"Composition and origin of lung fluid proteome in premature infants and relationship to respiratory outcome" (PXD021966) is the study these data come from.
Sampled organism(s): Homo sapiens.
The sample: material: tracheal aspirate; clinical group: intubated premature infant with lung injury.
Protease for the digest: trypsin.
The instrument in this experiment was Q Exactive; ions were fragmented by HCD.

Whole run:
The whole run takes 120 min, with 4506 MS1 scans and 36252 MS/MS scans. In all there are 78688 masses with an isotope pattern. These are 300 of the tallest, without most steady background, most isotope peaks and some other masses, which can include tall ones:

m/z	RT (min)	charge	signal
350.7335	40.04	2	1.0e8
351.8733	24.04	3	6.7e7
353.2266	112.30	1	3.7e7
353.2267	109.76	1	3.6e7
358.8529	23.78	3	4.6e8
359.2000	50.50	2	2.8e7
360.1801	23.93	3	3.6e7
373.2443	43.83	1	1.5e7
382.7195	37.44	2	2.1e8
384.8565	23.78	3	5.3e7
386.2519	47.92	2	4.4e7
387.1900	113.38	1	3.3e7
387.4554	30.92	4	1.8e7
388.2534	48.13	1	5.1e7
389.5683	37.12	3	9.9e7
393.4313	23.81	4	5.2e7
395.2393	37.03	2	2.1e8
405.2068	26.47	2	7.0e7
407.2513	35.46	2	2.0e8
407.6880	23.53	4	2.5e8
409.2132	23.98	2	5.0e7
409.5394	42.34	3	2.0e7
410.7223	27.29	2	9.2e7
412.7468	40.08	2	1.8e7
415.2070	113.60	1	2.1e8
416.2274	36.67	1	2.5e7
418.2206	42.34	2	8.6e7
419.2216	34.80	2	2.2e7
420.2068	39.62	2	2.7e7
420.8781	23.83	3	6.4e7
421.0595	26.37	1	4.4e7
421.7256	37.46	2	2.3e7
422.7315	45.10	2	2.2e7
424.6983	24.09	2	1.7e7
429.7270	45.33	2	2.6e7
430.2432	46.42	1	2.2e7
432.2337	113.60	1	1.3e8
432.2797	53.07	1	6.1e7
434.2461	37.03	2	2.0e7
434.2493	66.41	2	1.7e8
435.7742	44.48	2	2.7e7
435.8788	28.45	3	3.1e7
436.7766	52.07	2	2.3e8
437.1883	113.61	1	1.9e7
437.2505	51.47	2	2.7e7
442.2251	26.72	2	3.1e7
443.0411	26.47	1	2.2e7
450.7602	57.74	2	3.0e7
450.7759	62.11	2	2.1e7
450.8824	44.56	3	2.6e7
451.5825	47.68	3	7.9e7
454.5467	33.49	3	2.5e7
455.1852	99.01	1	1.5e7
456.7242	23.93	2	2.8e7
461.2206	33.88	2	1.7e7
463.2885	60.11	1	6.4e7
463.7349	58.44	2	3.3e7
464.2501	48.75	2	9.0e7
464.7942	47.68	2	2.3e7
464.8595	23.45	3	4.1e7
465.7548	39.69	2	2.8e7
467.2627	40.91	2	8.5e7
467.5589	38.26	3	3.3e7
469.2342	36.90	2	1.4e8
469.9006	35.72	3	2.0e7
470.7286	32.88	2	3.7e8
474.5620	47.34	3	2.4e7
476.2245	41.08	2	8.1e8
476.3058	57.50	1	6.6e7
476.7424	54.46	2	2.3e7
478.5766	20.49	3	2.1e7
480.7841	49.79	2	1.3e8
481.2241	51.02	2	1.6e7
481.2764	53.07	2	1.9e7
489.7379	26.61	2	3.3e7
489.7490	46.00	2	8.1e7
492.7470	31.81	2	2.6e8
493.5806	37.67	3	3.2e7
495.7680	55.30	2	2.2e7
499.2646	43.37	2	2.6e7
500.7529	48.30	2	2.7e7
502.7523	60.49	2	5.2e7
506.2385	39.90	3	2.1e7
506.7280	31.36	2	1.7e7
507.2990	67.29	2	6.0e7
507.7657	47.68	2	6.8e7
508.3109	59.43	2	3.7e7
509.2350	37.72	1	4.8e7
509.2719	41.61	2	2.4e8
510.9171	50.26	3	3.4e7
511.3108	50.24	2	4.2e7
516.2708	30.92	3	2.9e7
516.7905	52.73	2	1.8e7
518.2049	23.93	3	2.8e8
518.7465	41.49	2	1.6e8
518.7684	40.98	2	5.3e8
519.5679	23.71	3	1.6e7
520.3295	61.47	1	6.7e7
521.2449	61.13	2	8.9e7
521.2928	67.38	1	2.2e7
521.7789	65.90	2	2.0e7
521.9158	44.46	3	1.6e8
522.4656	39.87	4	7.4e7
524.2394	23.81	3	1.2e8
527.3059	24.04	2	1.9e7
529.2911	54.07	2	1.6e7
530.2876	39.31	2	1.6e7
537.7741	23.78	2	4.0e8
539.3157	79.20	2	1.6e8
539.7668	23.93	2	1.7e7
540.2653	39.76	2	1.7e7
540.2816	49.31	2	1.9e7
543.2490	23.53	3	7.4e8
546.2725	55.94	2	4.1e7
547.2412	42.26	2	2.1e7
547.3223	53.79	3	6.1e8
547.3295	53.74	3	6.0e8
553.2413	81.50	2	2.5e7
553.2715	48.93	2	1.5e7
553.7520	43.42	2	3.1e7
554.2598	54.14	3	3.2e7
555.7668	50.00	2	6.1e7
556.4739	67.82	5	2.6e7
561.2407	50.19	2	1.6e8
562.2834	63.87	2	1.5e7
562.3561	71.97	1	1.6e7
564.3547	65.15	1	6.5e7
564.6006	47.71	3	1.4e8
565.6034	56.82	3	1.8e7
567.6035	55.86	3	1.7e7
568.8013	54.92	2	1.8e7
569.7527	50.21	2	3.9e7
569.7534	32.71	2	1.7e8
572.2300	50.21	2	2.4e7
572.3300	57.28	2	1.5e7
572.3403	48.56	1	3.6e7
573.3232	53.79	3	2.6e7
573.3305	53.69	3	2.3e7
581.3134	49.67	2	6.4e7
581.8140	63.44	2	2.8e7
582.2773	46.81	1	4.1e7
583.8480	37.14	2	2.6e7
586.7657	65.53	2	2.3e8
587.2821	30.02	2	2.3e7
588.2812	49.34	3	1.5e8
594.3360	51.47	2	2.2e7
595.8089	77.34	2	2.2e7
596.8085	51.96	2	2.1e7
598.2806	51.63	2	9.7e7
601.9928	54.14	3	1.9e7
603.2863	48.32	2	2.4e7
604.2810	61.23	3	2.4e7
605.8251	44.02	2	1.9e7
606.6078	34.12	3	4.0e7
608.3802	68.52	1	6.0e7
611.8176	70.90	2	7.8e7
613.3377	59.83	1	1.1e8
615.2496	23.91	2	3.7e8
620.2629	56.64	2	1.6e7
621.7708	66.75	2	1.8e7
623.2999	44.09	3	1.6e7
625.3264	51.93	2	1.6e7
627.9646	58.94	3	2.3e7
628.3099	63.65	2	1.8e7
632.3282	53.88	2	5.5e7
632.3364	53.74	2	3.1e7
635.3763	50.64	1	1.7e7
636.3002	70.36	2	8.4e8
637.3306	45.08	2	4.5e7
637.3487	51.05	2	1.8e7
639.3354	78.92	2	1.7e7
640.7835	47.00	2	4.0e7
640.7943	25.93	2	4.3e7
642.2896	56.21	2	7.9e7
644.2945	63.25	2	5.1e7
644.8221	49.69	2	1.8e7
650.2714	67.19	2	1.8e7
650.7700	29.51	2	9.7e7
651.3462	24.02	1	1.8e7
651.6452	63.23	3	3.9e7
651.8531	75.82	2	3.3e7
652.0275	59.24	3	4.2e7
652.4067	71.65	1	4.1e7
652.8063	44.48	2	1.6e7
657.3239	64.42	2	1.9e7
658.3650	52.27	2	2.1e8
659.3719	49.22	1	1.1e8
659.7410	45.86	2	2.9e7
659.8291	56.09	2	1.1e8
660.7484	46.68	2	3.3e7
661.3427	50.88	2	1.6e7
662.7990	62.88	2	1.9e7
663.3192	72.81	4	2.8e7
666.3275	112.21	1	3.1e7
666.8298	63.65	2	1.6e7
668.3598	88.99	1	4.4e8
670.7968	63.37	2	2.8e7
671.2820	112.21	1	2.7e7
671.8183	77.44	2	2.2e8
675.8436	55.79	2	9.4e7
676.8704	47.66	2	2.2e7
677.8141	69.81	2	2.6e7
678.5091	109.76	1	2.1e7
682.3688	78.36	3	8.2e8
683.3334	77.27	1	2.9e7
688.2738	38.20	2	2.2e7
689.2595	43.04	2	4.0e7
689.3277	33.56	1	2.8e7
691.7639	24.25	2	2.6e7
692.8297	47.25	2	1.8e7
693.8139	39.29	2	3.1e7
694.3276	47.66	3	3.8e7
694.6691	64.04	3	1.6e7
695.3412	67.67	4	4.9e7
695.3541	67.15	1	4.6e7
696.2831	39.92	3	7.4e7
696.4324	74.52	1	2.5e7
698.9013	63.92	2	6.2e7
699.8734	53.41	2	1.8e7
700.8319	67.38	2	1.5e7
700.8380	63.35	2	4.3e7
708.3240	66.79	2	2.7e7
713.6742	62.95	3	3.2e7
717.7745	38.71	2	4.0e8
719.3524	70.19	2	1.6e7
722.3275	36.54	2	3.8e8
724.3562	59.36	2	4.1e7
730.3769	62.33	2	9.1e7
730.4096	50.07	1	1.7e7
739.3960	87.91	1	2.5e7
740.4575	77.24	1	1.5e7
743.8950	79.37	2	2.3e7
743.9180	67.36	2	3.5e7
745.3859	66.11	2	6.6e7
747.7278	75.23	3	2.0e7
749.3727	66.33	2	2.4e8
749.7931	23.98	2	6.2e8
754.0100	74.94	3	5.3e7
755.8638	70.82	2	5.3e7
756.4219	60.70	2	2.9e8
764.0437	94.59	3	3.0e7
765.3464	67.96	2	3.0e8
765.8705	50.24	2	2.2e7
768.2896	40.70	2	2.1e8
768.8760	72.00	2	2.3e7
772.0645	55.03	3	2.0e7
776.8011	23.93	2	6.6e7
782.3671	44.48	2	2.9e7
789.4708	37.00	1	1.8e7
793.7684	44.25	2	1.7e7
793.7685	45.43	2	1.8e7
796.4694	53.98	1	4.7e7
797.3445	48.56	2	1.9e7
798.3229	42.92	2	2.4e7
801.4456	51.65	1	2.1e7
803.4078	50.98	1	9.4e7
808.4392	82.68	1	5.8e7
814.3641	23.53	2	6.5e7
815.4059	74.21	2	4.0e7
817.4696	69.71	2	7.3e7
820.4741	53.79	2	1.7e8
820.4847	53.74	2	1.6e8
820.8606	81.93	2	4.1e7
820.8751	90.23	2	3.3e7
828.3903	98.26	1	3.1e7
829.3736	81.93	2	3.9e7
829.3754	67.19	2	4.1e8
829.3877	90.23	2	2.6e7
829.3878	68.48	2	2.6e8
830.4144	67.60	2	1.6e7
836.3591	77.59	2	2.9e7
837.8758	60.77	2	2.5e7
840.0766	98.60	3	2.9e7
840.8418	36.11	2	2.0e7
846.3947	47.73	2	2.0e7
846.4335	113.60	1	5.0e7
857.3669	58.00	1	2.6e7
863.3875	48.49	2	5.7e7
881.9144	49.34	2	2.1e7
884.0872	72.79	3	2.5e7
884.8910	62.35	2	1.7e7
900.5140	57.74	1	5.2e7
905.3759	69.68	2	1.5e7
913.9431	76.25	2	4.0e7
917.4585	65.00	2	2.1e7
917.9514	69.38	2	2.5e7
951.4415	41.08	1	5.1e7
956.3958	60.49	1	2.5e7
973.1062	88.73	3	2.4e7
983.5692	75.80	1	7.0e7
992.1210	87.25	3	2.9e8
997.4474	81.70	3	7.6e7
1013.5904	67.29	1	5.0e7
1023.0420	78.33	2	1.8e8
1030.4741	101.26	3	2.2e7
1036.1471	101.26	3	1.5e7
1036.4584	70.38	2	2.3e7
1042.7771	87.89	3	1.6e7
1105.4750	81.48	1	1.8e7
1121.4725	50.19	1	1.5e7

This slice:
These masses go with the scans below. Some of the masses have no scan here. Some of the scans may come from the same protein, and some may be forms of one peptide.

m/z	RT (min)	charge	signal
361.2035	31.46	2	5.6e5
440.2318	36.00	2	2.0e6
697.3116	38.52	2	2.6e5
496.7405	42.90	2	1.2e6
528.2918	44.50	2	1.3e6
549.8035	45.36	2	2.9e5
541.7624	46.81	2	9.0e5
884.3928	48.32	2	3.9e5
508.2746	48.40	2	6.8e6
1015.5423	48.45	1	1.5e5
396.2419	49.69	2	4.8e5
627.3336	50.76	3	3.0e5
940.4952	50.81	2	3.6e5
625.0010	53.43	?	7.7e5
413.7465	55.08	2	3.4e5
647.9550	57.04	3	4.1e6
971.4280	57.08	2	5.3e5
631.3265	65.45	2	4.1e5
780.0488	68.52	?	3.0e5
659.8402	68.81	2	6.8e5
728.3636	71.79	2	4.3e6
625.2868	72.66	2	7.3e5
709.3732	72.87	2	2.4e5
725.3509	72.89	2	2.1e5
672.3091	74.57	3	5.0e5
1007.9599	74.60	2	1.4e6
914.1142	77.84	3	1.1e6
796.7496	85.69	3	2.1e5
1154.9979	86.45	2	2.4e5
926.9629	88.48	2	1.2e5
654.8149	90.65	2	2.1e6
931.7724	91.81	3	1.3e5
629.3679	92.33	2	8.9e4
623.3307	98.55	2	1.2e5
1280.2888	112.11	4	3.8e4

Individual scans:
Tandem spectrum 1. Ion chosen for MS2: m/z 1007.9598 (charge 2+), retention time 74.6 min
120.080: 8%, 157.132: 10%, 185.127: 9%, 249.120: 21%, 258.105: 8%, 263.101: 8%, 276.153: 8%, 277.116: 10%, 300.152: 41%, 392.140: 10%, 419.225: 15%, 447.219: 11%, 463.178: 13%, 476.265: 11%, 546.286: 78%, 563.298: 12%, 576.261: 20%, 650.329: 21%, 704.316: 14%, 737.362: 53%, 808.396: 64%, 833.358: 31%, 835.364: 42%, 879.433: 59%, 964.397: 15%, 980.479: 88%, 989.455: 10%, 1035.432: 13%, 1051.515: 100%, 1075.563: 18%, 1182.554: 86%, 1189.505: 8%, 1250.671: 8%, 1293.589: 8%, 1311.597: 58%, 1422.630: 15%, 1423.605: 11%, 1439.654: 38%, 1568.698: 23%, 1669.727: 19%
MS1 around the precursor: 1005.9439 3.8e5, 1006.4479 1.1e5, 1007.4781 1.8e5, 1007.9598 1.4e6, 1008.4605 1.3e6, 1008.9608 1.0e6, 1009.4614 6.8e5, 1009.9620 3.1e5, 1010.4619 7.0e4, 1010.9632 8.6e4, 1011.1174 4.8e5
Putative IDs:
#1 ALDFEQEMATAASSSSLEK	very strong
What each peak is: 276.153: y2 +EK | 476.265: y4 +SL | 563.298: y5 +S | 650.329: y6 +S | 737.362: y7 +S | 808.396: y8 +A | 879.433: y9 +A | 980.479: y10 +T | 1051.515: y11 +A | 1182.554: y12 +M | 1311.597: y13 +E | 1439.654: y14 +Q | 1568.698: y15 +E | 185.127: b2 +AL | 300.152: b3 +D | 447.219: b4 +F | 576.261: b5 +E | 704.316: b6 +Q | 833.358: b7 +E | 964.397: b8 +M | 1035.432: b9 +A | 1293.589: y13-H2O | 1422.630: y14-NH3 | 1189.505: b11-H2O | 157.132: a2 | 419.225: a4 | 249.120: int. FE-CO | 258.105: int. EQ | 263.101: int. DF | 277.116: int. FE | 392.140: int. DFE | 120.080: Imm-F

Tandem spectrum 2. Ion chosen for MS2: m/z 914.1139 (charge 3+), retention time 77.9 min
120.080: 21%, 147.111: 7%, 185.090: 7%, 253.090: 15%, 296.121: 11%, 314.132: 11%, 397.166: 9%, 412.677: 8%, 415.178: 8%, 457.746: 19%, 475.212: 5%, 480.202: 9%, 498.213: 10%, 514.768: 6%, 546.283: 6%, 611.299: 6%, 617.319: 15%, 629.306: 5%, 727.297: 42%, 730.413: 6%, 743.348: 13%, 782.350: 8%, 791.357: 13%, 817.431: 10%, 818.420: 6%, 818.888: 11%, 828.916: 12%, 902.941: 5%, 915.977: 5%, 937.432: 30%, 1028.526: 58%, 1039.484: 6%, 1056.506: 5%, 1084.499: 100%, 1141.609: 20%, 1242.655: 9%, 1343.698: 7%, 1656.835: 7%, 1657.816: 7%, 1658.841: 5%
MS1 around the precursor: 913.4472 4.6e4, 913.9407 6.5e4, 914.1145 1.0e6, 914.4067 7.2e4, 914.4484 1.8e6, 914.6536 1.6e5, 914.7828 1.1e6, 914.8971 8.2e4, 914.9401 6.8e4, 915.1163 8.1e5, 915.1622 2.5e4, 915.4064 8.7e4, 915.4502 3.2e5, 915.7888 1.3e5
Putative IDs:
#1 HDPTFEPLFPSETTLNPSLAQEAAK	very strong
What each peak is: 147.111: y1 +K | 546.283: y5 | 617.319: y6 +A | 817.431: y8 +SL | 457.746: y9²⁺ +P | 1028.526: y10 +N | 514.768: y10²⁺ | 1141.609: y11 +L | 1242.655: y12 +T | 1343.698: y13 +T | 1656.835: y16 +PSE | 828.916: y16²⁺ | 253.090: b2 +HD | 727.297: b6 | 412.677: b7²⁺ +P | 937.432: b8 +L | 1084.499: b9 +F | 791.357: b14-H2O²⁺ | 1056.506: a9 | 185.090: int. PS | 296.121: int. DPT-H2O | 314.132: int. DPT | 415.178: int. PSET | 475.212: int. PTFE | 629.306: int. PSETTL | 120.080: Imm-F

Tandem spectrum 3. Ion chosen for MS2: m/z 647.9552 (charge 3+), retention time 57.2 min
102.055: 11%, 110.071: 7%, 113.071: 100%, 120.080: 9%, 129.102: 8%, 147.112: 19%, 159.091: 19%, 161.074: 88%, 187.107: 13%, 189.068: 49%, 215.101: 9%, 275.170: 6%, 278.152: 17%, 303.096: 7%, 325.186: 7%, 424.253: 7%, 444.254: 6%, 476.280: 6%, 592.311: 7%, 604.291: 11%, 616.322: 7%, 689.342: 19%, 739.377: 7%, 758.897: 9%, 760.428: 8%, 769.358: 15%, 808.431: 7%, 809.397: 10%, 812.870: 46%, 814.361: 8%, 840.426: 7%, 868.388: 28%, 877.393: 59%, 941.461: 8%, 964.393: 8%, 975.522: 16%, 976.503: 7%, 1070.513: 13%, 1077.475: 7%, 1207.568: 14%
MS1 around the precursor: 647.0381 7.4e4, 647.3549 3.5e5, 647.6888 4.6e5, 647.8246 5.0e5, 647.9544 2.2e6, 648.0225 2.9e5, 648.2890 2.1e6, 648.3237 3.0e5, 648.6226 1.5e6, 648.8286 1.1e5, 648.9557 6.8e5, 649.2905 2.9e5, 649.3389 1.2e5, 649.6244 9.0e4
Putative IDs:
#1 GMESC(cam)GIHETTFNSIMK	very strong
What each peak is: 147.112: y1 +K | 278.152: y2 +M | 592.311: y5 +NSI | 739.377: y6 +F | 840.426: y7 +T | 1070.513: y9 +ET | 1207.568: y10 +H | 604.291: y10²⁺ | 689.342: y12²⁺ +GI | 769.358: y13²⁺ +C(cam) | 812.870: y14²⁺ +S | 877.393: y15²⁺ +E | 189.068: b2 +GM | 129.102: y1-H2O | 868.388: y15-H2O²⁺ | 161.074: a2 | 102.055: Imm-E | 110.071: Imm-H | 120.080: Imm-F

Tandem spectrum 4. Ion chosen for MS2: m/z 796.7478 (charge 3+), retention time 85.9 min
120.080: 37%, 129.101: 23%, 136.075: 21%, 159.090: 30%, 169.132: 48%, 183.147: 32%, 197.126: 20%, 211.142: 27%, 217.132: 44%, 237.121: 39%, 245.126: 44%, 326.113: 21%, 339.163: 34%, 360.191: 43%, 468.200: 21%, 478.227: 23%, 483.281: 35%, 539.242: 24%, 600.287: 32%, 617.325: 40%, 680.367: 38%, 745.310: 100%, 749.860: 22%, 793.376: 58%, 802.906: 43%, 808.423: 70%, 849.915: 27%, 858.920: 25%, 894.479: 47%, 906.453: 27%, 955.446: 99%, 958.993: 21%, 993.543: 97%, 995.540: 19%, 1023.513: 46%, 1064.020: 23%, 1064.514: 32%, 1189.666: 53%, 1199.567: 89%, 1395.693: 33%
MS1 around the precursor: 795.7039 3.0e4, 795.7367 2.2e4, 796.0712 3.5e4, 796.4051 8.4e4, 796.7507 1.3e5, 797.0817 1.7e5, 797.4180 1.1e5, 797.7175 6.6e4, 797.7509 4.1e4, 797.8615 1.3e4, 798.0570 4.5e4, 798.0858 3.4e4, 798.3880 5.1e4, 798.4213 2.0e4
Putative IDs:
#1 AVVHGILM(ox)GVPVPFPIPEPDGCK	strong
What each peak is: 745.310: y7 | 955.446: y9 +PI | 478.227: y9²⁺ | 1199.567: y11 +PF | 600.287: y11²⁺ | 1395.693: y13 +PV | 849.915: y16²⁺ +M(ox)GV | 906.453: y17²⁺ +L | 894.479: b9 | 993.543: b10 +V | 1189.666: b12 +PV | 129.101: y1-H2O | 169.132: int. VP-CO | 183.147: int. PI-CO | 197.126: int. VP | 211.142: int. PI | 217.132: int. PF-CO | 245.126: int. PF | 120.080: Imm-F

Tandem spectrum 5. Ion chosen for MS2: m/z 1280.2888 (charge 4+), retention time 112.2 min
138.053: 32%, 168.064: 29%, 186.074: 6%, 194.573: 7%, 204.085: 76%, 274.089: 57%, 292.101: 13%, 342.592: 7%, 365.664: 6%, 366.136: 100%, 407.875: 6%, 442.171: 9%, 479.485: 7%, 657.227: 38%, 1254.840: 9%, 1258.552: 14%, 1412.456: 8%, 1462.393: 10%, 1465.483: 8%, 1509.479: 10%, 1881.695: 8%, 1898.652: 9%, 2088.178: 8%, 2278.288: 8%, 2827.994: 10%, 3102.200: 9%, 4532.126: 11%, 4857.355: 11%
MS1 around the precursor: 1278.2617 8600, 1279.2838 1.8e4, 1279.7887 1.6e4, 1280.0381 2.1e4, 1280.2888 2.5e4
Putative IDs: unknown

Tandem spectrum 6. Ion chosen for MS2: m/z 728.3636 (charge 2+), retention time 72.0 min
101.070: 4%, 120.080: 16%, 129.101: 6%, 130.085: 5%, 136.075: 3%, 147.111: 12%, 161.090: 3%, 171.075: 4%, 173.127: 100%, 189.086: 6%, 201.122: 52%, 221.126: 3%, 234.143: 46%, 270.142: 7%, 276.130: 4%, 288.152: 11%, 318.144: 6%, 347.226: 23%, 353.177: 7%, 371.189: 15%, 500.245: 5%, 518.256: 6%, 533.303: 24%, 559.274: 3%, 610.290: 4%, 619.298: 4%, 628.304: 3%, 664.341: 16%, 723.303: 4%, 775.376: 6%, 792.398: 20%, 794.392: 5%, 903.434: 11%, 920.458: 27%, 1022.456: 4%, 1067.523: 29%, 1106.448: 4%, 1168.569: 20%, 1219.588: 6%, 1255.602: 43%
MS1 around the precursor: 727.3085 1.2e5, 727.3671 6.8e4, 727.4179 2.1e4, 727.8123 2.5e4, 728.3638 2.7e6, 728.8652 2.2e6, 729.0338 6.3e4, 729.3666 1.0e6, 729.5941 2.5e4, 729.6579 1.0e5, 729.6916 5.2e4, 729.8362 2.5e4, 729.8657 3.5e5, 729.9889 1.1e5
Putative IDs:
#1 SLSTFQQMWISK	very strong
What each peak is: 147.111: y1 +K | 234.143: y2 +S | 347.226: y3 +I | 533.303: y4 +W | 664.341: y5 +M | 792.398: y6 +Q | 920.458: y7 +Q | 1067.523: y8 +F | 1168.569: y9 +T | 1255.602: y10 +S | 628.304: y10²⁺ | 201.122: b2 +SL | 288.152: b3 +S | 129.101: y1-H2O | 130.085: y1-NH3 | 775.376: y6-NH3 | 903.434: y7-NH3 | 619.298: y10-H2O²⁺ | 270.142: b3-H2O | 371.189: b4-H2O | 518.256: b5-H2O | 173.127: a2 | 161.090: int. ST-CO | 171.075: int. ST-H2O | 189.086: int. ST | 276.130: int. FQ | 101.070: Imm-Q | 120.080: Imm-F

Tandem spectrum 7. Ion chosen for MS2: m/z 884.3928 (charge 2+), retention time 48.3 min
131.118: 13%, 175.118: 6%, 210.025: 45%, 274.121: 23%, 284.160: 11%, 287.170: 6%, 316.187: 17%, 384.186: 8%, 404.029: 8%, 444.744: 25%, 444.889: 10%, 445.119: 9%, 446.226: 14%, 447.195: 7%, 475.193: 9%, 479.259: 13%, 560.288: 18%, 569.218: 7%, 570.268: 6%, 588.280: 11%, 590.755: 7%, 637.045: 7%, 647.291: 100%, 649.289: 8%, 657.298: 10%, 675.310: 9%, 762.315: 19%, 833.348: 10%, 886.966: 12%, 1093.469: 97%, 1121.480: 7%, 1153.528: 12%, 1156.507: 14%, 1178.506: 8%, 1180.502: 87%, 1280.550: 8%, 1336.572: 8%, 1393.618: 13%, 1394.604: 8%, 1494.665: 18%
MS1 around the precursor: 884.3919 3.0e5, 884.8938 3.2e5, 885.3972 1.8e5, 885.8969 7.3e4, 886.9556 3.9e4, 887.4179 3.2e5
Putative IDs:
#1 LC(cam)TGGVSPYADPNTC(cam)R	very strong
What each peak is: 175.118: y1 +R | 647.291: y5 | 762.315: y6 +D | 833.348: y7 +A | 1093.469: y9 +PY | 1180.502: y10 +S | 590.755: y10²⁺ | 1336.572: y12 +GV | 1393.618: y13 +G | 1494.665: y14 +T | 274.121: b2 +LC(cam) | 588.280: b6 | 675.310: b7 +S | 1121.480: b11 | 570.268: b6-H2O | 657.298: b7-H2O | 560.288: a6 | 284.160: int. VSP

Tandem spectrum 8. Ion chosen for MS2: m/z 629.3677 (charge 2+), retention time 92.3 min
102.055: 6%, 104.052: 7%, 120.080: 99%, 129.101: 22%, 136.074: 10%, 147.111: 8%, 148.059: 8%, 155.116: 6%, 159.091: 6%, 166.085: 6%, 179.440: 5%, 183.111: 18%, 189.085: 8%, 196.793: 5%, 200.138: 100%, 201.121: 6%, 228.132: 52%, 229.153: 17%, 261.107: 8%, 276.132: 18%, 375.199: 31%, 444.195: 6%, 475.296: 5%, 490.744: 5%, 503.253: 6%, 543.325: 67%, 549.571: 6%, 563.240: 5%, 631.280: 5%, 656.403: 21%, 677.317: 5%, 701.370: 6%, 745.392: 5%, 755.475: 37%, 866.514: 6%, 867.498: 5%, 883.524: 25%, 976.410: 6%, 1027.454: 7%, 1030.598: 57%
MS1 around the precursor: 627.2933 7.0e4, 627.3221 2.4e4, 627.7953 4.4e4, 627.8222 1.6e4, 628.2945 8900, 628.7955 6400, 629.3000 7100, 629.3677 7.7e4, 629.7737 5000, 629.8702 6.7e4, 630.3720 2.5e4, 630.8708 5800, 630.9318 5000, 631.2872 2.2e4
Putative IDs:
#1 NLFQVLPWLK	very strong
What each peak is: 147.111: y1 +K | 543.325: y4 +PWL | 656.403: y5 +L | 755.475: y6 +V | 883.524: y7 +Q | 1030.598: y8 +F | 228.132: b2 +NL | 375.199: b3 +F | 503.253: b4 +Q | 129.101: y1-H2O | 866.514: y7-NH3 | 200.138: a2 | 276.132: int. FQ | 120.080: Imm-F | 159.091: Imm-W

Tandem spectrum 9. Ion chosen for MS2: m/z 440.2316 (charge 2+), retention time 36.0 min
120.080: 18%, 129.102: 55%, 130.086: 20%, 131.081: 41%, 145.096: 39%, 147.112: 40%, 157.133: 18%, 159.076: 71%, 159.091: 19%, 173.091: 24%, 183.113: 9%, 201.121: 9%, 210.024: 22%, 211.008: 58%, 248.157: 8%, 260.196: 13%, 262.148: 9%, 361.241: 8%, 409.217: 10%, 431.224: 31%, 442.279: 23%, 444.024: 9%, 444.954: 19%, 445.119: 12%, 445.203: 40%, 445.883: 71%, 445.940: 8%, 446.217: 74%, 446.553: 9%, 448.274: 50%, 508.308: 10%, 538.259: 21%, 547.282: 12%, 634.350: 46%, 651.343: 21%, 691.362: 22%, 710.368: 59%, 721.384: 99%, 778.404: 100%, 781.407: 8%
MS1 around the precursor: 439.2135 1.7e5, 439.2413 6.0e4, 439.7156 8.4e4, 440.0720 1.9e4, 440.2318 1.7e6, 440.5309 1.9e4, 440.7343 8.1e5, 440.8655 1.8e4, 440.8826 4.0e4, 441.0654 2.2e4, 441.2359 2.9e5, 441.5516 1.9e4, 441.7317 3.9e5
Putative IDs:
#1 TGSWSTLK	very strong
What each peak is: 147.112: y1 +K | 260.196: y2 +L | 361.241: y3 +T | 448.274: y4 +S | 634.350: y5 +W | 721.384: y6 +S | 778.404: y7 +G | 159.076: b2 +TG | 129.102: y1-H2O | 130.086: y1-NH3 | 131.081: a2 | 431.224: p-H2O²⁺ | 159.091: Imm-W

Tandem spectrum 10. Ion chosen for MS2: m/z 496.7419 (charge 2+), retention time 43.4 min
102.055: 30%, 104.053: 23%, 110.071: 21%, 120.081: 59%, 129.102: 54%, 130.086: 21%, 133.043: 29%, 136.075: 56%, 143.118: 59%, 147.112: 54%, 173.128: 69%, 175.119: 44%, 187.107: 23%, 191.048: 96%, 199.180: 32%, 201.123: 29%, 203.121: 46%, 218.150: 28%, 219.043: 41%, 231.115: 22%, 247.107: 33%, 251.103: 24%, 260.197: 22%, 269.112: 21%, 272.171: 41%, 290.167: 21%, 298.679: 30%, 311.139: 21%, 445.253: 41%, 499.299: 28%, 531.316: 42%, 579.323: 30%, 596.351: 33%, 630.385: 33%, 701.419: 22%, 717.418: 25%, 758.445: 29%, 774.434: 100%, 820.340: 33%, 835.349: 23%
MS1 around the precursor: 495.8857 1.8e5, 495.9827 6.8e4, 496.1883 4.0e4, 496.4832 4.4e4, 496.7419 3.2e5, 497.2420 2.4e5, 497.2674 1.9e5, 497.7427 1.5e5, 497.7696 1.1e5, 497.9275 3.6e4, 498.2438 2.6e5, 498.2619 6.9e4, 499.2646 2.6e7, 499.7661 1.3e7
Putative IDs:
#1 DCGSVDGVIK	very strong
What each peak is: 147.112: y1 +K | 260.197: y2 +I | 531.316: y5 +DGV | 630.385: y6 +V | 717.418: y7 +S | 774.434: y8 +G | 219.043: b2 +DC | 129.102: y1-H2O | 130.086: y1-NH3 | 191.048: a2

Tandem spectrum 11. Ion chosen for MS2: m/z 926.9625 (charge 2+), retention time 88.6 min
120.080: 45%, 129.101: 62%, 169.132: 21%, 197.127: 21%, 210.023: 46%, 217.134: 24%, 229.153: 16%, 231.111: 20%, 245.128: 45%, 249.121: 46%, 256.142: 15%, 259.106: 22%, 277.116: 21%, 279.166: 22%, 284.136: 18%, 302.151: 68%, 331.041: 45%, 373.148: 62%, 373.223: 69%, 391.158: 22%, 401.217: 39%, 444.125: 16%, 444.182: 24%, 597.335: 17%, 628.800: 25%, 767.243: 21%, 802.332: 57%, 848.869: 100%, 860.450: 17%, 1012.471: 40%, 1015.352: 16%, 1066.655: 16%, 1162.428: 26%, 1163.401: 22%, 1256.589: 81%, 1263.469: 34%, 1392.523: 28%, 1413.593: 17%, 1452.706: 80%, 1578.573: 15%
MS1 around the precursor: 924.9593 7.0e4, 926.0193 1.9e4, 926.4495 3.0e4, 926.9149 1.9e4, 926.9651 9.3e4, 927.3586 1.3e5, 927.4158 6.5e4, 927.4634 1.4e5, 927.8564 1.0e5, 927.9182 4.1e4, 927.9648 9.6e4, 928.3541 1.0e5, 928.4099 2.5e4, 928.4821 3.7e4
Putative IDs:
#1 LMGVPVPFPIPEPDGC(cam)K	strong
What each peak is: 802.332: y7 | 1012.471: y9 +PI | 1256.589: y11 +PF | 628.800: y11²⁺ | 1452.706: y13 +PV | 245.128: b2 +LM | 302.151: b3 +G | 401.217: b4 +V | 597.335: b6 +PV | 129.101: y1-H2O | 284.136: b3-H2O | 217.134: a2 | 373.223: a4 | 120.080: Imm-F

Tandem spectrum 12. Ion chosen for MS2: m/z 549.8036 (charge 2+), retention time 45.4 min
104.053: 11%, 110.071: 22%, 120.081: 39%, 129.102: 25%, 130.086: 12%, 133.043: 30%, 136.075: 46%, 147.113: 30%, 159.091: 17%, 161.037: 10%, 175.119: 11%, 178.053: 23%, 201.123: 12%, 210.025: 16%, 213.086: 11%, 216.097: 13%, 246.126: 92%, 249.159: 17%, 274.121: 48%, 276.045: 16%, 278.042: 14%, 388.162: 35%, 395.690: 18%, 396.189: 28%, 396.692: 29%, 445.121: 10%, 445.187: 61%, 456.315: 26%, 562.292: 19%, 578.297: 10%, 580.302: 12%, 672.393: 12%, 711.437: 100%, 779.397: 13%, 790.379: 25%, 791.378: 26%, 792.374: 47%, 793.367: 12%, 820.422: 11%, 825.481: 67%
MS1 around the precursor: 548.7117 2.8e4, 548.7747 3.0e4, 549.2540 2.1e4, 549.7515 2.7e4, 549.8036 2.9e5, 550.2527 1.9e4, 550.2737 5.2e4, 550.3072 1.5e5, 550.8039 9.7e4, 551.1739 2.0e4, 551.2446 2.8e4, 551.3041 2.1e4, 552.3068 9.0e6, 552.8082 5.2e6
Putative IDs:
#1 C(cam)LNPASPIVK	moderate
What each peak is: 147.113: y1 +K | 456.315: y4 +PIV | 711.437: y7 +PAS | 825.481: y8 +N | 274.121: b2 +C(cam)L | 388.162: b3 +N | 129.102: y1-H2O | 130.086: y1-NH3 | 133.043: a1 | 246.126: a2

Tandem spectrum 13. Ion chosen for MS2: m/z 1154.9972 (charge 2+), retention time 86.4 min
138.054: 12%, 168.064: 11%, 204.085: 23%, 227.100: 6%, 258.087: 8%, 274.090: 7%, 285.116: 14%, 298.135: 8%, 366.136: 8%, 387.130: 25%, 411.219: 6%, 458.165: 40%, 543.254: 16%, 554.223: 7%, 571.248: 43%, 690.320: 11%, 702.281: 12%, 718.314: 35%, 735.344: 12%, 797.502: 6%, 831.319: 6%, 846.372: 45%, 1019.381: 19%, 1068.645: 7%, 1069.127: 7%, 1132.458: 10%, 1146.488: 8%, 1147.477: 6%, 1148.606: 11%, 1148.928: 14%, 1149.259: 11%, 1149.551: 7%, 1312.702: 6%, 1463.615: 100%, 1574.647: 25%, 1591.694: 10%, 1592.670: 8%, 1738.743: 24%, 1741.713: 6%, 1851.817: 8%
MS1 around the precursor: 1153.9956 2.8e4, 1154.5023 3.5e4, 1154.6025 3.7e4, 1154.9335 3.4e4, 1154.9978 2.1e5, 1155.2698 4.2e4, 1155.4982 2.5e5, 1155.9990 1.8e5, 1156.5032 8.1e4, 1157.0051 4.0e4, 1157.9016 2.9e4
Putative IDs:
#1 C(cam)PEALFQPSFLGMESC(cam)GIHE	very strong
What each peak is: 285.116: y2 +HE | 702.281: y6 | 831.319: y7 +E | 1019.381: y9 +GM | 1132.458: y10 +L | 1463.615: y13 +PSF | 1738.743: y15 +FQ | 1851.817: y16 +L | 258.087: b2 +C(cam)P | 387.130: b3 +E | 458.165: b4 +A | 571.248: b5 +L | 718.314: b6 +F | 846.372: b7 +Q | 1574.647: y14-NH3 | 543.254: a5 | 690.320: a6 | 1146.488: p-NH3²⁺ | 227.100: int. PE | 298.135: int. PEA | 411.219: int. PEAL

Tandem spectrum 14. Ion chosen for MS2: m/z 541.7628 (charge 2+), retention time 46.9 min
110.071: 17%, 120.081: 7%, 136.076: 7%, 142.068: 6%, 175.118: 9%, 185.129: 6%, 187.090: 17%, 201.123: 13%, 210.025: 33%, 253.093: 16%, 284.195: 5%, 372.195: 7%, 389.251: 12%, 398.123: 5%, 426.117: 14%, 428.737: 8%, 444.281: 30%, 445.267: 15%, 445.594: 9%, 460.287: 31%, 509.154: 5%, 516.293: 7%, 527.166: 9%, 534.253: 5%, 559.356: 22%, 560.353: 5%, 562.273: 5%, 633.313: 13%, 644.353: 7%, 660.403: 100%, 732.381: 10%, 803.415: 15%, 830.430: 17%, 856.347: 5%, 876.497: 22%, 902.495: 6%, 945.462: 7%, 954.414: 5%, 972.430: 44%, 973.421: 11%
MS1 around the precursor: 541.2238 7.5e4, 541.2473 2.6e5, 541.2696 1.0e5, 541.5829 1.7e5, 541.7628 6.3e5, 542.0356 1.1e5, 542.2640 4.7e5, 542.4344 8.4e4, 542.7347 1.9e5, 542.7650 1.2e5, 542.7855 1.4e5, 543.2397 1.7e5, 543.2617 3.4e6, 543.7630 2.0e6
Putative IDs:
#1 HDWGAPPFR	strong
What each peak is: 175.118: y1 +R | 516.293: y4 +PPF | 644.353: y6 +GA | 830.430: y7 +W | 945.462: y8 +D | 253.093: b2 +HD | 110.071: Imm-H | 120.081: Imm-F

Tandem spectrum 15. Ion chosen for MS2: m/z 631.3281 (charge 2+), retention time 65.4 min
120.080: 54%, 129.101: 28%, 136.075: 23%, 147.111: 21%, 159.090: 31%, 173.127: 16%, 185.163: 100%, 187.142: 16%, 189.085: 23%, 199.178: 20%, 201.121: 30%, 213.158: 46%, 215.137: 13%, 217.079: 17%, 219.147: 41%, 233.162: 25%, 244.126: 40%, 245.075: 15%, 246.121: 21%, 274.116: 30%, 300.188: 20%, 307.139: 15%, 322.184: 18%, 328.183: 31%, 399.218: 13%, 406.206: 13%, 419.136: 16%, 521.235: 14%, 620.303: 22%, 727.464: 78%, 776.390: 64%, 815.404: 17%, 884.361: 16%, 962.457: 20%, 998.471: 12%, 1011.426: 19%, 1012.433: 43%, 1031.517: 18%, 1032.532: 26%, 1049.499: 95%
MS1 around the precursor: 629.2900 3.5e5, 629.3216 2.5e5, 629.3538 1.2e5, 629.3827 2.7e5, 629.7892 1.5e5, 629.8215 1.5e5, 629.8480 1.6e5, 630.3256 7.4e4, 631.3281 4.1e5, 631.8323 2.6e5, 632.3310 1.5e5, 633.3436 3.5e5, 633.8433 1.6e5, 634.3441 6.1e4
Putative IDs:
#1 VISWGVVDVC(cam)K	very strong
What each peak is: 147.111: y1 +K | 307.139: y2 +C(cam) | 406.206: y3 +V | 521.235: y4 +D | 620.303: y5 +V | 776.390: y7 +GV | 962.457: y8 +W | 1049.499: y9 +S | 213.158: b2 +VI | 300.188: b3 +S | 129.101: y1-H2O | 185.163: a2 | 159.090: Imm-W

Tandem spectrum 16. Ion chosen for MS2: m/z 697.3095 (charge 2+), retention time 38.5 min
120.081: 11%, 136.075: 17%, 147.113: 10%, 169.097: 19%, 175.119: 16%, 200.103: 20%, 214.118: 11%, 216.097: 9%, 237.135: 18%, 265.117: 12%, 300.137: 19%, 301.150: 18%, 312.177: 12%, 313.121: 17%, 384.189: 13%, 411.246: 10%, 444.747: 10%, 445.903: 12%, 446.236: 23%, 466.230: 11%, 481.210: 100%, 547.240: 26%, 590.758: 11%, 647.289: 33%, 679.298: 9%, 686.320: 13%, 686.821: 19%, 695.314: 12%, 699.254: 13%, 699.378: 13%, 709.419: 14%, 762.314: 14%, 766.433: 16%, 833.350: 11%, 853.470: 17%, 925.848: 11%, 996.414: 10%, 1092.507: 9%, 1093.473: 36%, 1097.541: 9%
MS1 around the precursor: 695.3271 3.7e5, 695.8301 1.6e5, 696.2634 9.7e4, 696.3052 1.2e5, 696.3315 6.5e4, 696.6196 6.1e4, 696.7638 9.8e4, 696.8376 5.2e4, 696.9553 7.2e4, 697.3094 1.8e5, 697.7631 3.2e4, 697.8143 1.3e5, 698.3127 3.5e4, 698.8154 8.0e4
Compared with scan 7, the neutral mass is about 374.17 Da lighter. Recurring here: scan 7's y1, y5, y6, y7, y9 and y10²⁺. Shifted by that mass: scan 7's b6 to 214.118 (b3 here), b7 to 301.150 (b4 here).
Putative IDs:
#1 GGVSPYADPNTC(cam)R	very strong
What each peak is: 175.119: y1 +R | 647.289: y5 | 762.314: y6 +D | 833.350: y7 +A | 996.414: y8 +Y | 1093.473: y9 +P | 547.240: y9²⁺ | 590.758: y10²⁺ +S | 214.118: b3 +GGV | 301.150: b4 +S | 136.075: Imm-Y

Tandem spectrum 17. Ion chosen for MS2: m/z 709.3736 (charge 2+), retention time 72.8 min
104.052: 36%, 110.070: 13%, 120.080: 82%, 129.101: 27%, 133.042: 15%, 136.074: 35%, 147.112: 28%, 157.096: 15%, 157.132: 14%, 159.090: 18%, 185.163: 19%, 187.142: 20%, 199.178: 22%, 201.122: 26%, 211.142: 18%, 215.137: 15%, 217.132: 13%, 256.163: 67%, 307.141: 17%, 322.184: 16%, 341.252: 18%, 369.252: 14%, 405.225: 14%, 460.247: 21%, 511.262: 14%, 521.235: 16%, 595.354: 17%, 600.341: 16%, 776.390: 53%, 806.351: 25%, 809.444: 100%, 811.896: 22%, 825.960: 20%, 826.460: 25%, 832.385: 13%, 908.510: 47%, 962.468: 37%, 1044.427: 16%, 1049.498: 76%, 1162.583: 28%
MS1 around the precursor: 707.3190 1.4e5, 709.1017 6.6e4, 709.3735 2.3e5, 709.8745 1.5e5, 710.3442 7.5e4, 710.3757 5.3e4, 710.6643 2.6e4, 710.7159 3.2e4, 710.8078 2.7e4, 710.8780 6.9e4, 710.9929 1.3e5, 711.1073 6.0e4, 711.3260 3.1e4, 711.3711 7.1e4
Relative to scan 15, this peptide measures about 156.09 Da heavier. The peaks in common include that scan's y1, y2, y4, y7, y8 and y9.
Putative IDs:
#1 VGVISWGVVDVC(cam)K	very strong
What each peak is: 147.112: y1 +K | 307.141: y2 +C(cam) | 521.235: y4 +DV | 776.390: y7 +GVV | 962.468: y8 +W | 1049.498: y9 +S | 1162.583: y10 +I | 157.096: b2 +VG | 256.163: b3 +V | 129.101: a2 | 133.042: Imm-C(cam) | 159.090: Imm-W

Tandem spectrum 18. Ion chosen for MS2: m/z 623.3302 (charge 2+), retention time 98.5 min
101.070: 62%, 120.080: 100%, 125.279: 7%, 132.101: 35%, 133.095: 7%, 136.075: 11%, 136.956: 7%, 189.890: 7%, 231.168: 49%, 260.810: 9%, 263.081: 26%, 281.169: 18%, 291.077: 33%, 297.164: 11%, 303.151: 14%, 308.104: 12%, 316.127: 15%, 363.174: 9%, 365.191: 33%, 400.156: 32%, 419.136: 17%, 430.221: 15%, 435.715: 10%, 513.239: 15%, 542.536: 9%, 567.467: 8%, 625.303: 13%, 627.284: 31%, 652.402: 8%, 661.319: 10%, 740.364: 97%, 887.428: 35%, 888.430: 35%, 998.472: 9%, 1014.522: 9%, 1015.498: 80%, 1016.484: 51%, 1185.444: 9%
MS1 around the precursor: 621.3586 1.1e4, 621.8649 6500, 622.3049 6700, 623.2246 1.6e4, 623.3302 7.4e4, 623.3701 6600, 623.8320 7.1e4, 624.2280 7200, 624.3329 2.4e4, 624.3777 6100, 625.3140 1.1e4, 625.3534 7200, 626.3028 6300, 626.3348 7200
Putative IDs:
#1 DFHINLFQVL	very strong
What each peak is: 132.101: y1 +L | 231.168: y2 +V | 400.156: b3 +DFH | 513.239: b4 +I | 627.284: b5 +N | 740.364: b6 +L | 887.428: b7 +F | 1015.498: b8 +Q | 435.715: b7-NH3²⁺ | 998.472: b8-NH3 | 365.191: int. HIN | 101.070: Imm-Q | 120.080: Imm-F | 888.430: b7 iso1

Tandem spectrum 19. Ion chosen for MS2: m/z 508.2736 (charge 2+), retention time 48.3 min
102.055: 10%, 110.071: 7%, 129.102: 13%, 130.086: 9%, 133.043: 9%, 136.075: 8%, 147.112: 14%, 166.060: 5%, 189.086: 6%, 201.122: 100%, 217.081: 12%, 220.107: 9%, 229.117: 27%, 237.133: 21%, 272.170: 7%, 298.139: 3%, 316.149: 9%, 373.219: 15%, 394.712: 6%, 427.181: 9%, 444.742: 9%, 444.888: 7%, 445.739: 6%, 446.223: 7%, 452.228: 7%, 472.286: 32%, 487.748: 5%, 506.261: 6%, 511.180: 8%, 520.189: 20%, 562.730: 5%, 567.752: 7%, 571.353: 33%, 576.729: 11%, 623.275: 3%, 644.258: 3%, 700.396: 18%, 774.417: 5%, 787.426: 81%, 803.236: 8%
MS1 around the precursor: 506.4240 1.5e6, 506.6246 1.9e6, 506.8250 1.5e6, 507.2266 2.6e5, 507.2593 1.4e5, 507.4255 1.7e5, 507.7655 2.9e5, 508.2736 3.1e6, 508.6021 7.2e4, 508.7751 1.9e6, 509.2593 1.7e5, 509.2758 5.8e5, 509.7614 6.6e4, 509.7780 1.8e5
Putative IDs:
#1 DISEVVTPR	very strong
What each peak is: 272.170: y2 +PR | 373.219: y3 +T | 472.286: y4 +V | 571.353: y5 +V | 700.396: y6 +E | 787.426: y7 +S | 229.117: b2 +DI | 316.149: b3 +S | 298.139: b3-H2O | 427.181: b4-H2O | 201.122: a2 | 189.086: int. SE-CO | 217.081: int. SE | 102.055: Imm-E

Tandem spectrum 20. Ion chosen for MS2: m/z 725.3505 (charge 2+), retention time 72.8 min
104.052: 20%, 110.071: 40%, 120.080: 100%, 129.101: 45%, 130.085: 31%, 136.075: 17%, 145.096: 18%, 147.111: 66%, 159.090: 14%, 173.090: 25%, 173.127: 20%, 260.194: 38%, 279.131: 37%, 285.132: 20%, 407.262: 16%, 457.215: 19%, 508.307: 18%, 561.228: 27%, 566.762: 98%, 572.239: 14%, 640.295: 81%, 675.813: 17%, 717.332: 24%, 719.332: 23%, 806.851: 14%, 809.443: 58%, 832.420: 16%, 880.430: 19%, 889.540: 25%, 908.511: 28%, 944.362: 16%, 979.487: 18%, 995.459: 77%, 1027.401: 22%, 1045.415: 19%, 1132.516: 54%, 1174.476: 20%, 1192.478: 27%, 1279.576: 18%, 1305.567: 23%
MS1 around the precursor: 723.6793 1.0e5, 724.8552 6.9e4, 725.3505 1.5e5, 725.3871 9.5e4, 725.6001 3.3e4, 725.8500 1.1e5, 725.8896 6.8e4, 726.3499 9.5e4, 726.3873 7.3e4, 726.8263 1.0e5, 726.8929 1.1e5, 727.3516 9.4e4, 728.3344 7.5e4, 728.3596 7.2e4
Putative IDs:
#1 GGVEQFISDIC(cam)PK	moderate
What each peak is: 147.111: y1 +K | 719.332: y6 | 832.420: y7 +I | 979.487: y8 +F | 129.101: y1-H2O | 130.085: y1-NH3 | 120.080: Imm-F

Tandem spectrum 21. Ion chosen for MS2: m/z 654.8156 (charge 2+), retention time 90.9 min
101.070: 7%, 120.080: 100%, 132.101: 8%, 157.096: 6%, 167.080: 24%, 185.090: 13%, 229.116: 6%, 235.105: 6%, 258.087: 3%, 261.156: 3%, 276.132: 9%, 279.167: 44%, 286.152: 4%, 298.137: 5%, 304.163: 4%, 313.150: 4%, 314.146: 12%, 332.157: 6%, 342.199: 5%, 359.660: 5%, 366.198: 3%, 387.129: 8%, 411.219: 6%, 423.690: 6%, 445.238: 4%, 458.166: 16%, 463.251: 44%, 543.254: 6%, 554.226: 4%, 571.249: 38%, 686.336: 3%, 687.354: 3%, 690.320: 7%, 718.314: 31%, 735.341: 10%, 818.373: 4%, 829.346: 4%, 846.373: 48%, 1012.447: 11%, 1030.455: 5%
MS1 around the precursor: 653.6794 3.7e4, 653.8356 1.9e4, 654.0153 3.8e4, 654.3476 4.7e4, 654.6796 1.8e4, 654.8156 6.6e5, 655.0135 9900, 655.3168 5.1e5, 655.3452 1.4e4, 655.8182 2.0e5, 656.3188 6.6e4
Putative IDs:
#1 C(cam)PEALFQPSFL	weak
#2 C(cam)PEAIFQPSFL	weak
Mass alone cannot separate the I and L versions.
What each peak is (best match): 132.101: y1 +L | 279.167: y2 +F | 366.198: y3 +S | 463.251: y4 +P | 258.087: b2 +C(cam)P | 387.129: b3 +E | 458.166: b4 +A | 571.249: b5 +L | 718.314: b6 +F | 846.373: b7 +Q | 1030.455: b9 +PS | 261.156: y2-H2O | 445.238: y4-H2O | 829.346: b7-NH3 | 1012.447: b9-H2O | 543.254: a5 | 690.320: a6 | 818.373: a7 | 157.096: int. PS-CO | 167.080: int. PS-H2O | 185.090: int. PS | 235.105: int. SF | 276.132: int. FQ | 298.137: int. PEA | 313.150: int. QPS | 314.146: int. PSF-H2O | 332.157: int. PSF | 411.219: int. PEAL | 101.070: Imm-Q | 120.080: Imm-F

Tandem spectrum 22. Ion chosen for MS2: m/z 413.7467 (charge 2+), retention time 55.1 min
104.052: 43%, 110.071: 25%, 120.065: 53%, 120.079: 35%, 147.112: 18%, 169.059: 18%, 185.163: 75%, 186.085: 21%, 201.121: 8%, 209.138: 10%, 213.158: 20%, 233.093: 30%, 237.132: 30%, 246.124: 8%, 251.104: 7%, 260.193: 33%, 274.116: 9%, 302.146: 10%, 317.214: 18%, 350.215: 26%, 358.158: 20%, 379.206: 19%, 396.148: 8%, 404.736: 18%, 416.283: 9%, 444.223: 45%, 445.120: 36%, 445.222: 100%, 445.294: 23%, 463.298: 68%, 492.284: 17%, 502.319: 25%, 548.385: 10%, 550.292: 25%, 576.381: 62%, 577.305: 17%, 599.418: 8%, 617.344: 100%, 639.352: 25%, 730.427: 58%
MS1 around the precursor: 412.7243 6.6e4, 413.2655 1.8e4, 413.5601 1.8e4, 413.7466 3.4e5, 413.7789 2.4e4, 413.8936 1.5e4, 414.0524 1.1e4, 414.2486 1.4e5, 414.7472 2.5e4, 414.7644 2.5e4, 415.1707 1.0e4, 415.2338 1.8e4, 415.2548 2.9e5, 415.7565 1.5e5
Putative IDs:
#1 HVIILMT	very strong
What each peak is: 120.065: y1 +T | 251.104: y2 +M | 237.132: b2 +HV | 350.215: b3 +I | 463.298: b4 +I | 576.381: b5 +L | 233.093: y2-H2O | 209.138: a2 | 548.385: a5 | 404.736: p-H2O²⁺ | 104.052: Imm-M | 110.071: Imm-H

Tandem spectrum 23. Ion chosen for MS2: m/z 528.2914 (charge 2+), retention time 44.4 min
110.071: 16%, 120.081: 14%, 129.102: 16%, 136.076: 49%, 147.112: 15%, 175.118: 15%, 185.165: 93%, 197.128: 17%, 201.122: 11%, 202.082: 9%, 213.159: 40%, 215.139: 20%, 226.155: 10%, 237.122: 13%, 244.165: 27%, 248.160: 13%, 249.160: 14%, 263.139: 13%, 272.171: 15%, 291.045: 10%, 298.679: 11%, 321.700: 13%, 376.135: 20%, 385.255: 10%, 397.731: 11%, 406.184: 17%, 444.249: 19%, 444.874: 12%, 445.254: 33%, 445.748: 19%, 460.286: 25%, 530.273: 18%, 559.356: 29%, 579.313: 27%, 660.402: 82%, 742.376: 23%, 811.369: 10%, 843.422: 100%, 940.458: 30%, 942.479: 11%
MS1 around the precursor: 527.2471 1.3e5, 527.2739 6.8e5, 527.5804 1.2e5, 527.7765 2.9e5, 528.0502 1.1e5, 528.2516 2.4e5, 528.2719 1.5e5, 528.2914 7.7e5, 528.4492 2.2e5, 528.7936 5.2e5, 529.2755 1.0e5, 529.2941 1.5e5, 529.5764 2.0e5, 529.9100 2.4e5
Putative IDs:
#1 LVTYATYPK	very strong
What each peak is: 147.112: y1 +K | 244.165: y2 +P | 579.313: y5 +ATY | 742.376: y6 +Y | 843.422: y7 +T | 213.159: b2 +LV | 129.102: y1-H2O | 226.155: y2-H2O | 185.165: a2 | 201.122: int. VT | 136.076: Imm-Y

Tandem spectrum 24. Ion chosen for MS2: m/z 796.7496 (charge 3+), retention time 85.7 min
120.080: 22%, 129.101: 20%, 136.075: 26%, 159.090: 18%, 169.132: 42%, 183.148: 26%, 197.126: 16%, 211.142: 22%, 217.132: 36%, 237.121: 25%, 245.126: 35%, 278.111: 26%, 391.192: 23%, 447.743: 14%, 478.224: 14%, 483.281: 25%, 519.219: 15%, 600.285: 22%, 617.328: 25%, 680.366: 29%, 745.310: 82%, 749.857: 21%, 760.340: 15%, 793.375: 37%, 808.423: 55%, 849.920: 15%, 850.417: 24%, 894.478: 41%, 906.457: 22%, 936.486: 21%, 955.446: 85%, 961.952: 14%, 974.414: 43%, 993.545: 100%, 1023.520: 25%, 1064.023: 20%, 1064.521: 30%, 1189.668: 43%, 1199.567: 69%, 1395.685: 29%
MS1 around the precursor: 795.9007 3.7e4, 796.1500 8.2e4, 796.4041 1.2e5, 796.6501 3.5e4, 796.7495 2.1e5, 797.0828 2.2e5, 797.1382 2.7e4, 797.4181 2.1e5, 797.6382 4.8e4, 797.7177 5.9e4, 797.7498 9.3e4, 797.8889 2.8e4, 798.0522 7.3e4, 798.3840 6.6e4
The same precursor as scan 4 and at about the same time. The peaks in common include scan 4's b12, y7, y9, y9²⁺, y11, y11²⁺, y13 and y17²⁺.
Putative IDs:
#1 AVVHGILM(ox)GVPVPFPIPEPDGCK	strong
What each peak is: 519.219: y5 | 745.310: y7 +PE | 955.446: y9 +PI | 478.224: y9²⁺ | 1199.567: y11 +PF | 600.285: y11²⁺ | 1395.685: y13 +PV | 906.457: y17²⁺ | 894.478: b9 | 447.743: b9²⁺ | 993.545: b10 +V | 1189.668: b12 +PV | 129.101: y1-H2O | 169.132: int. VP-CO | 183.148: int. PI-CO | 197.126: int. VP | 211.142: int. PI | 217.132: int. PF-CO | 245.126: int. PF | 120.080: Imm-F

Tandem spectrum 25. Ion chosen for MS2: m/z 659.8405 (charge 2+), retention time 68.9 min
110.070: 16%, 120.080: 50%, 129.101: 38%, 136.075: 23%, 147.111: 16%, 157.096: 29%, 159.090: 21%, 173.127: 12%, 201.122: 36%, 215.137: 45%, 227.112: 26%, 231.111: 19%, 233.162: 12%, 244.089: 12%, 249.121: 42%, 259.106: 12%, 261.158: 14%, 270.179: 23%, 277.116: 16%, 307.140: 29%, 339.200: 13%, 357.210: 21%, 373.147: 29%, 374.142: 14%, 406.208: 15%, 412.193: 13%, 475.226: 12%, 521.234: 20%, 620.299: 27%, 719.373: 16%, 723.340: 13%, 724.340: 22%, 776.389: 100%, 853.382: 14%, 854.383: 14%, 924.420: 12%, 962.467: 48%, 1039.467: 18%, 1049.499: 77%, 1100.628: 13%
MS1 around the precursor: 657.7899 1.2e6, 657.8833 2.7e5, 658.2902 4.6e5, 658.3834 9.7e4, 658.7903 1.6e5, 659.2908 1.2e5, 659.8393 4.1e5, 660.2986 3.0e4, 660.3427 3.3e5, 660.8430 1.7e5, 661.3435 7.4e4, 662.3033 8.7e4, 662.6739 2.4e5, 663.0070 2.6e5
Against scan 15, the neutral mass is about 57.02 Da heavier. Shared peaks include scan 15's y1, y2, y3, y4, y5, y7, y8 and y9. Shifted by that mass: scan 15's b2 to 270.179 (b3 here), b3 to 357.210 (b4 here).
Putative IDs:
#1 GVISWGVVDVC(cam)K	very strong
What each peak is: 147.111: y1 +K | 307.140: y2 +C(cam) | 406.208: y3 +V | 521.234: y4 +D | 620.299: y5 +V | 719.373: y6 +V | 776.389: y7 +G | 962.467: y8 +W | 1049.499: y9 +S | 157.096: b2 +GV | 270.179: b3 +I | 357.210: b4 +S | 339.200: b4-H2O | 129.101: a2 | 173.127: int. IS-CO | 201.122: int. IS | 159.090: Imm-W

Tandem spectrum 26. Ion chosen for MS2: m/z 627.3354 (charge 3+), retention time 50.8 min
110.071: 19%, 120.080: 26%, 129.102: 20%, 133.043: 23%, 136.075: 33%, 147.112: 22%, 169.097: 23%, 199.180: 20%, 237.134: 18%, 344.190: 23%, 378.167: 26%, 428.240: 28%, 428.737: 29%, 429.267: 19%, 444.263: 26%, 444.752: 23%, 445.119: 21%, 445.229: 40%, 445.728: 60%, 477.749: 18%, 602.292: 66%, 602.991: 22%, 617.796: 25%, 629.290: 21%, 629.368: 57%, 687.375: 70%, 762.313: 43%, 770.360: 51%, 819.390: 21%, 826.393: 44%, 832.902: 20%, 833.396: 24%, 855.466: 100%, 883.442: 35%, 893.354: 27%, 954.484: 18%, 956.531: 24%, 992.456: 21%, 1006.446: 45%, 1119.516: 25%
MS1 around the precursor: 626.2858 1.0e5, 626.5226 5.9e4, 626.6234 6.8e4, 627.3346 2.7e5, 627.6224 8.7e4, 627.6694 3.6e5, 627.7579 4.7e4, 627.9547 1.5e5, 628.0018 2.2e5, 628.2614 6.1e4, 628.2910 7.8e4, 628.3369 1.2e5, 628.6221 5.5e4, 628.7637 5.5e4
Putative IDs:
#1 INQEEVGLAAPAPTAR(cit)NK	weak
What each peak is: 147.112: y1 +K | 687.375: y6 | 344.190: y6²⁺ | 855.466: y8 +PA | 428.240: y8²⁺ | 770.360: b7 | 883.442: b8 +L | 954.484: b9 +A | 129.102: y1-H2O | 428.737: y8²⁺ iso1

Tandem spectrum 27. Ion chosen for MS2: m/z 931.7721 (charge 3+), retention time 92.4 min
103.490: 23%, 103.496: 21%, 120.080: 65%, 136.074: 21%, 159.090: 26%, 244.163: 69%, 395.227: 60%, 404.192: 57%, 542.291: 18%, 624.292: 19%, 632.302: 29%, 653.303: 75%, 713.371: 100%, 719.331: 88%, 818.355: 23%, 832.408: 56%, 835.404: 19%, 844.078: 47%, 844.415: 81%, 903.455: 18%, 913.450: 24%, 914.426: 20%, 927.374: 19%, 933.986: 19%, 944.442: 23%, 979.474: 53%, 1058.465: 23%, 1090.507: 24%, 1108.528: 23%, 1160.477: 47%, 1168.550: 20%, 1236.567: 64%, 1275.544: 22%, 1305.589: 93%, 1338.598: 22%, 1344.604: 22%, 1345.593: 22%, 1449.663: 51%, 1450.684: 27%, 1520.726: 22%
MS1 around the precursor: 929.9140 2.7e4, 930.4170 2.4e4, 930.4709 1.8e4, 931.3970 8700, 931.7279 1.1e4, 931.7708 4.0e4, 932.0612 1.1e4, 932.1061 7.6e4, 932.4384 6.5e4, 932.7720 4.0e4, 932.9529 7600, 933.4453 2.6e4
Putative IDs:
#1 AIHYALNC(cam)C(cam)GLAGGVEQFISDIC(cam)PK	strong
What each peak is: 244.163: y2 +PK | 404.192: y3 +C(cam) | 632.302: y5 +DI | 719.331: y6 +S | 832.408: y7 +I | 979.474: y8 +F | 1520.726: y14 | 1236.567: y22²⁺ | 1160.477: b10 | 1344.604: b12 +LA | 1090.507: y9-NH3 | 120.080: Imm-F | 136.074: Imm-Y

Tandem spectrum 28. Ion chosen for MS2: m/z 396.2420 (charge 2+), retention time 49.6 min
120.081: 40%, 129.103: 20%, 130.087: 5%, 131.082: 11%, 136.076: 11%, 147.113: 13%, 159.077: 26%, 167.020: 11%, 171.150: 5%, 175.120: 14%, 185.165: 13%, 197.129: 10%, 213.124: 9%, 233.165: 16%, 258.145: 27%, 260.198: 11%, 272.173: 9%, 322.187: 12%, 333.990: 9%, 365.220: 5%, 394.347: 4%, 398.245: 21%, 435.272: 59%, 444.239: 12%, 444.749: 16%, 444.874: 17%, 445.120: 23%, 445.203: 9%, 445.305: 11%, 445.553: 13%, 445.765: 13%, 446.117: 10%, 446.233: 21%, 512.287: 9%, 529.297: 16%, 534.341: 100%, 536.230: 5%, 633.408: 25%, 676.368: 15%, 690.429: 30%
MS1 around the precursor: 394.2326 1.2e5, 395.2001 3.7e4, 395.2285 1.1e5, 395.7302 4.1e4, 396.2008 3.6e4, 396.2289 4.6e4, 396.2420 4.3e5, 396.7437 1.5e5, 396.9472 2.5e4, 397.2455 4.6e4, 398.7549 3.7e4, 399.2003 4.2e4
Putative IDs:
#1 TGVVLFR	very strong
What each peak is: 175.120: y1 +R | 322.187: y2 +F | 435.272: y3 +L | 534.341: y4 +V | 633.408: y5 +V | 690.429: y6 +G | 159.077: b2 +TG | 258.145: b3 +V | 131.082: a2 | 120.081: Imm-F

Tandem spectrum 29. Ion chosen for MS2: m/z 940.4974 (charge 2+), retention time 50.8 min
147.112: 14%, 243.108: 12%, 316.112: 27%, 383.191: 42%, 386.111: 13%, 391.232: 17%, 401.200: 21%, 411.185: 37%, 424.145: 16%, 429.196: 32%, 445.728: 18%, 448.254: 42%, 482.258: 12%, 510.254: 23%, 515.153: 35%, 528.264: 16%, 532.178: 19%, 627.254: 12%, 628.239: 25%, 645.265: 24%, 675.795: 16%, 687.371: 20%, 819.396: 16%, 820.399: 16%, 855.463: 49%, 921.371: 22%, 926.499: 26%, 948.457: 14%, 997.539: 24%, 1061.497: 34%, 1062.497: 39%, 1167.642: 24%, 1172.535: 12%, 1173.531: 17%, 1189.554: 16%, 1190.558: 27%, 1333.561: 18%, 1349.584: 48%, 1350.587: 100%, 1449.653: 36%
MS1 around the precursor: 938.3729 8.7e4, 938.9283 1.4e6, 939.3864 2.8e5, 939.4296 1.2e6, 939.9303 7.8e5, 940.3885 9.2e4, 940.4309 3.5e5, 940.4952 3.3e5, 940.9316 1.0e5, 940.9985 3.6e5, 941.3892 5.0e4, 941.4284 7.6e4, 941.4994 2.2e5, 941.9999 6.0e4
Putative IDs:
#1 INQEEVGLAAPAPTARN(deam)K	weak
What each peak is: 147.112: y1 +K | 687.371: y6 | 855.463: y8 +PA | 926.499: y9 +A | 997.539: y10 +A | 1167.642: y12 +GL

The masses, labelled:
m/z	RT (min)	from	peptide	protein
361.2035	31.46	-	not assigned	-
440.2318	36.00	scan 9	TGSWSTLK	CFB
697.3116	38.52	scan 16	GGVSPYADPNTC(cam)R	CFB
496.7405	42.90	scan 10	DCGSVDGVIK	NPC2
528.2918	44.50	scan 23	LVTYATYPK	CFB
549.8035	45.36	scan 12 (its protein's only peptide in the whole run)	C(cam)LNPASPIVK (uncertain)	CXCL1, if the peptide is right (rests on one peptide)
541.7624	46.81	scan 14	HDWGAPPFR	SUSD2
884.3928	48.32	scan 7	LC(cam)TGGVSPYADPNTC(cam)R	CFB
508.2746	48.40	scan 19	DISEVVTPR	CFB
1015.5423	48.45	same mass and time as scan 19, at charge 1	DISEVVTPR	CFB
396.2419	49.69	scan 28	TGVVLFR	SOD3
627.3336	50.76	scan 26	INQEEVGLAAPAPTAR(cit)NK (uncertain)	MNDA, if the peptide is right
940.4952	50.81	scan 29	INQEEVGLAAPAPTARN(deam)K (only a guess)	MNDA, if the peptide is right
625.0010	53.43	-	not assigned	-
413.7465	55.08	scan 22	HVIILMT	CFB
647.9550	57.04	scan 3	GMESC(cam)GIHETTFNSIMK	ACTB (or a close relative)
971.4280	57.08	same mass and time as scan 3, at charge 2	GMESC(cam)GIHETTFNSIMK	ACTB (or a close relative)
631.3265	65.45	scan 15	VISWGVVDVC(cam)K	CFB
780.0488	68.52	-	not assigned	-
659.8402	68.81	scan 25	GVISWGVVDVC(cam)K	CFB
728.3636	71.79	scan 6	SLSTFQQMWISK	ACTB (or a close relative)
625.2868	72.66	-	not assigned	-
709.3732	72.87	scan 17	VGVISWGVVDVC(cam)K	CFB
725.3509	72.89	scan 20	GGVEQFISDIC(cam)PK (uncertain)	CD9, if the peptide is right
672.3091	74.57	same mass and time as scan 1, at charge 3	ALDFEQEMATAASSSSLEK	ACTB (or a close relative)
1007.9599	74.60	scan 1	ALDFEQEMATAASSSSLEK	ACTB (or a close relative)
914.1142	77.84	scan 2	HDPTFEPLFPSETTLNPSLAQEAAK	SUSD2
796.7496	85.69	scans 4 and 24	AVVHGILM(ox)GVPVPFPIPEPDGCK	NPC2
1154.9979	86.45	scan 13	C(cam)PEALFQPSFLGMESC(cam)GIHE	ACTB (or a close relative)
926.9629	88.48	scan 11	LMGVPVPFPIPEPDGC(cam)K	NPC2
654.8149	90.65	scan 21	C(cam)PEALFQPSFL (I or L uncertain)	ACTB (or a close relative)
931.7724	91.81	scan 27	AIHYALNC(cam)C(cam)GLAGGVEQFISDIC(cam)PK	CD9
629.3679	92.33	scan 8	NLFQVLPWLK	CFB
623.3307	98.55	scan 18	DFHINLFQVL	CFB
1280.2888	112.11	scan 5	not assigned	-

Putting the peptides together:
- Scans 1, 3, 6, 13 and 21: 5 peptides of Actin, cytoplasmic 1 (ACTB, P60709). These scans cover residues 220-238, 257-284 and 348-359 of its 375 residues. Each could also come from a close relative.
- Scans 2 and 14: 2 peptides of Sushi domain-containing protein 2 (SUSD2, Q9UGT4). These scans cover residues 390-398 and 657-681 of its 822 residues.
- Scans 4, 10, 11 and 24: 3 peptides of NPC intracellular cholesterol transporter 2 (NPC2, P61916). These scans cover residues 26-35 and 72-94 of its 151 residues.
- Scans 7, 8, 9, 15, 16, 17, 18, 19, 22, 23 and 25: 11 peptides of Complement factor B (CFB, P00751). These scans cover residues 79-86, 311-319, 382-388, 671-679, 681-696, 714-726 and 740-753 of its 764 residues.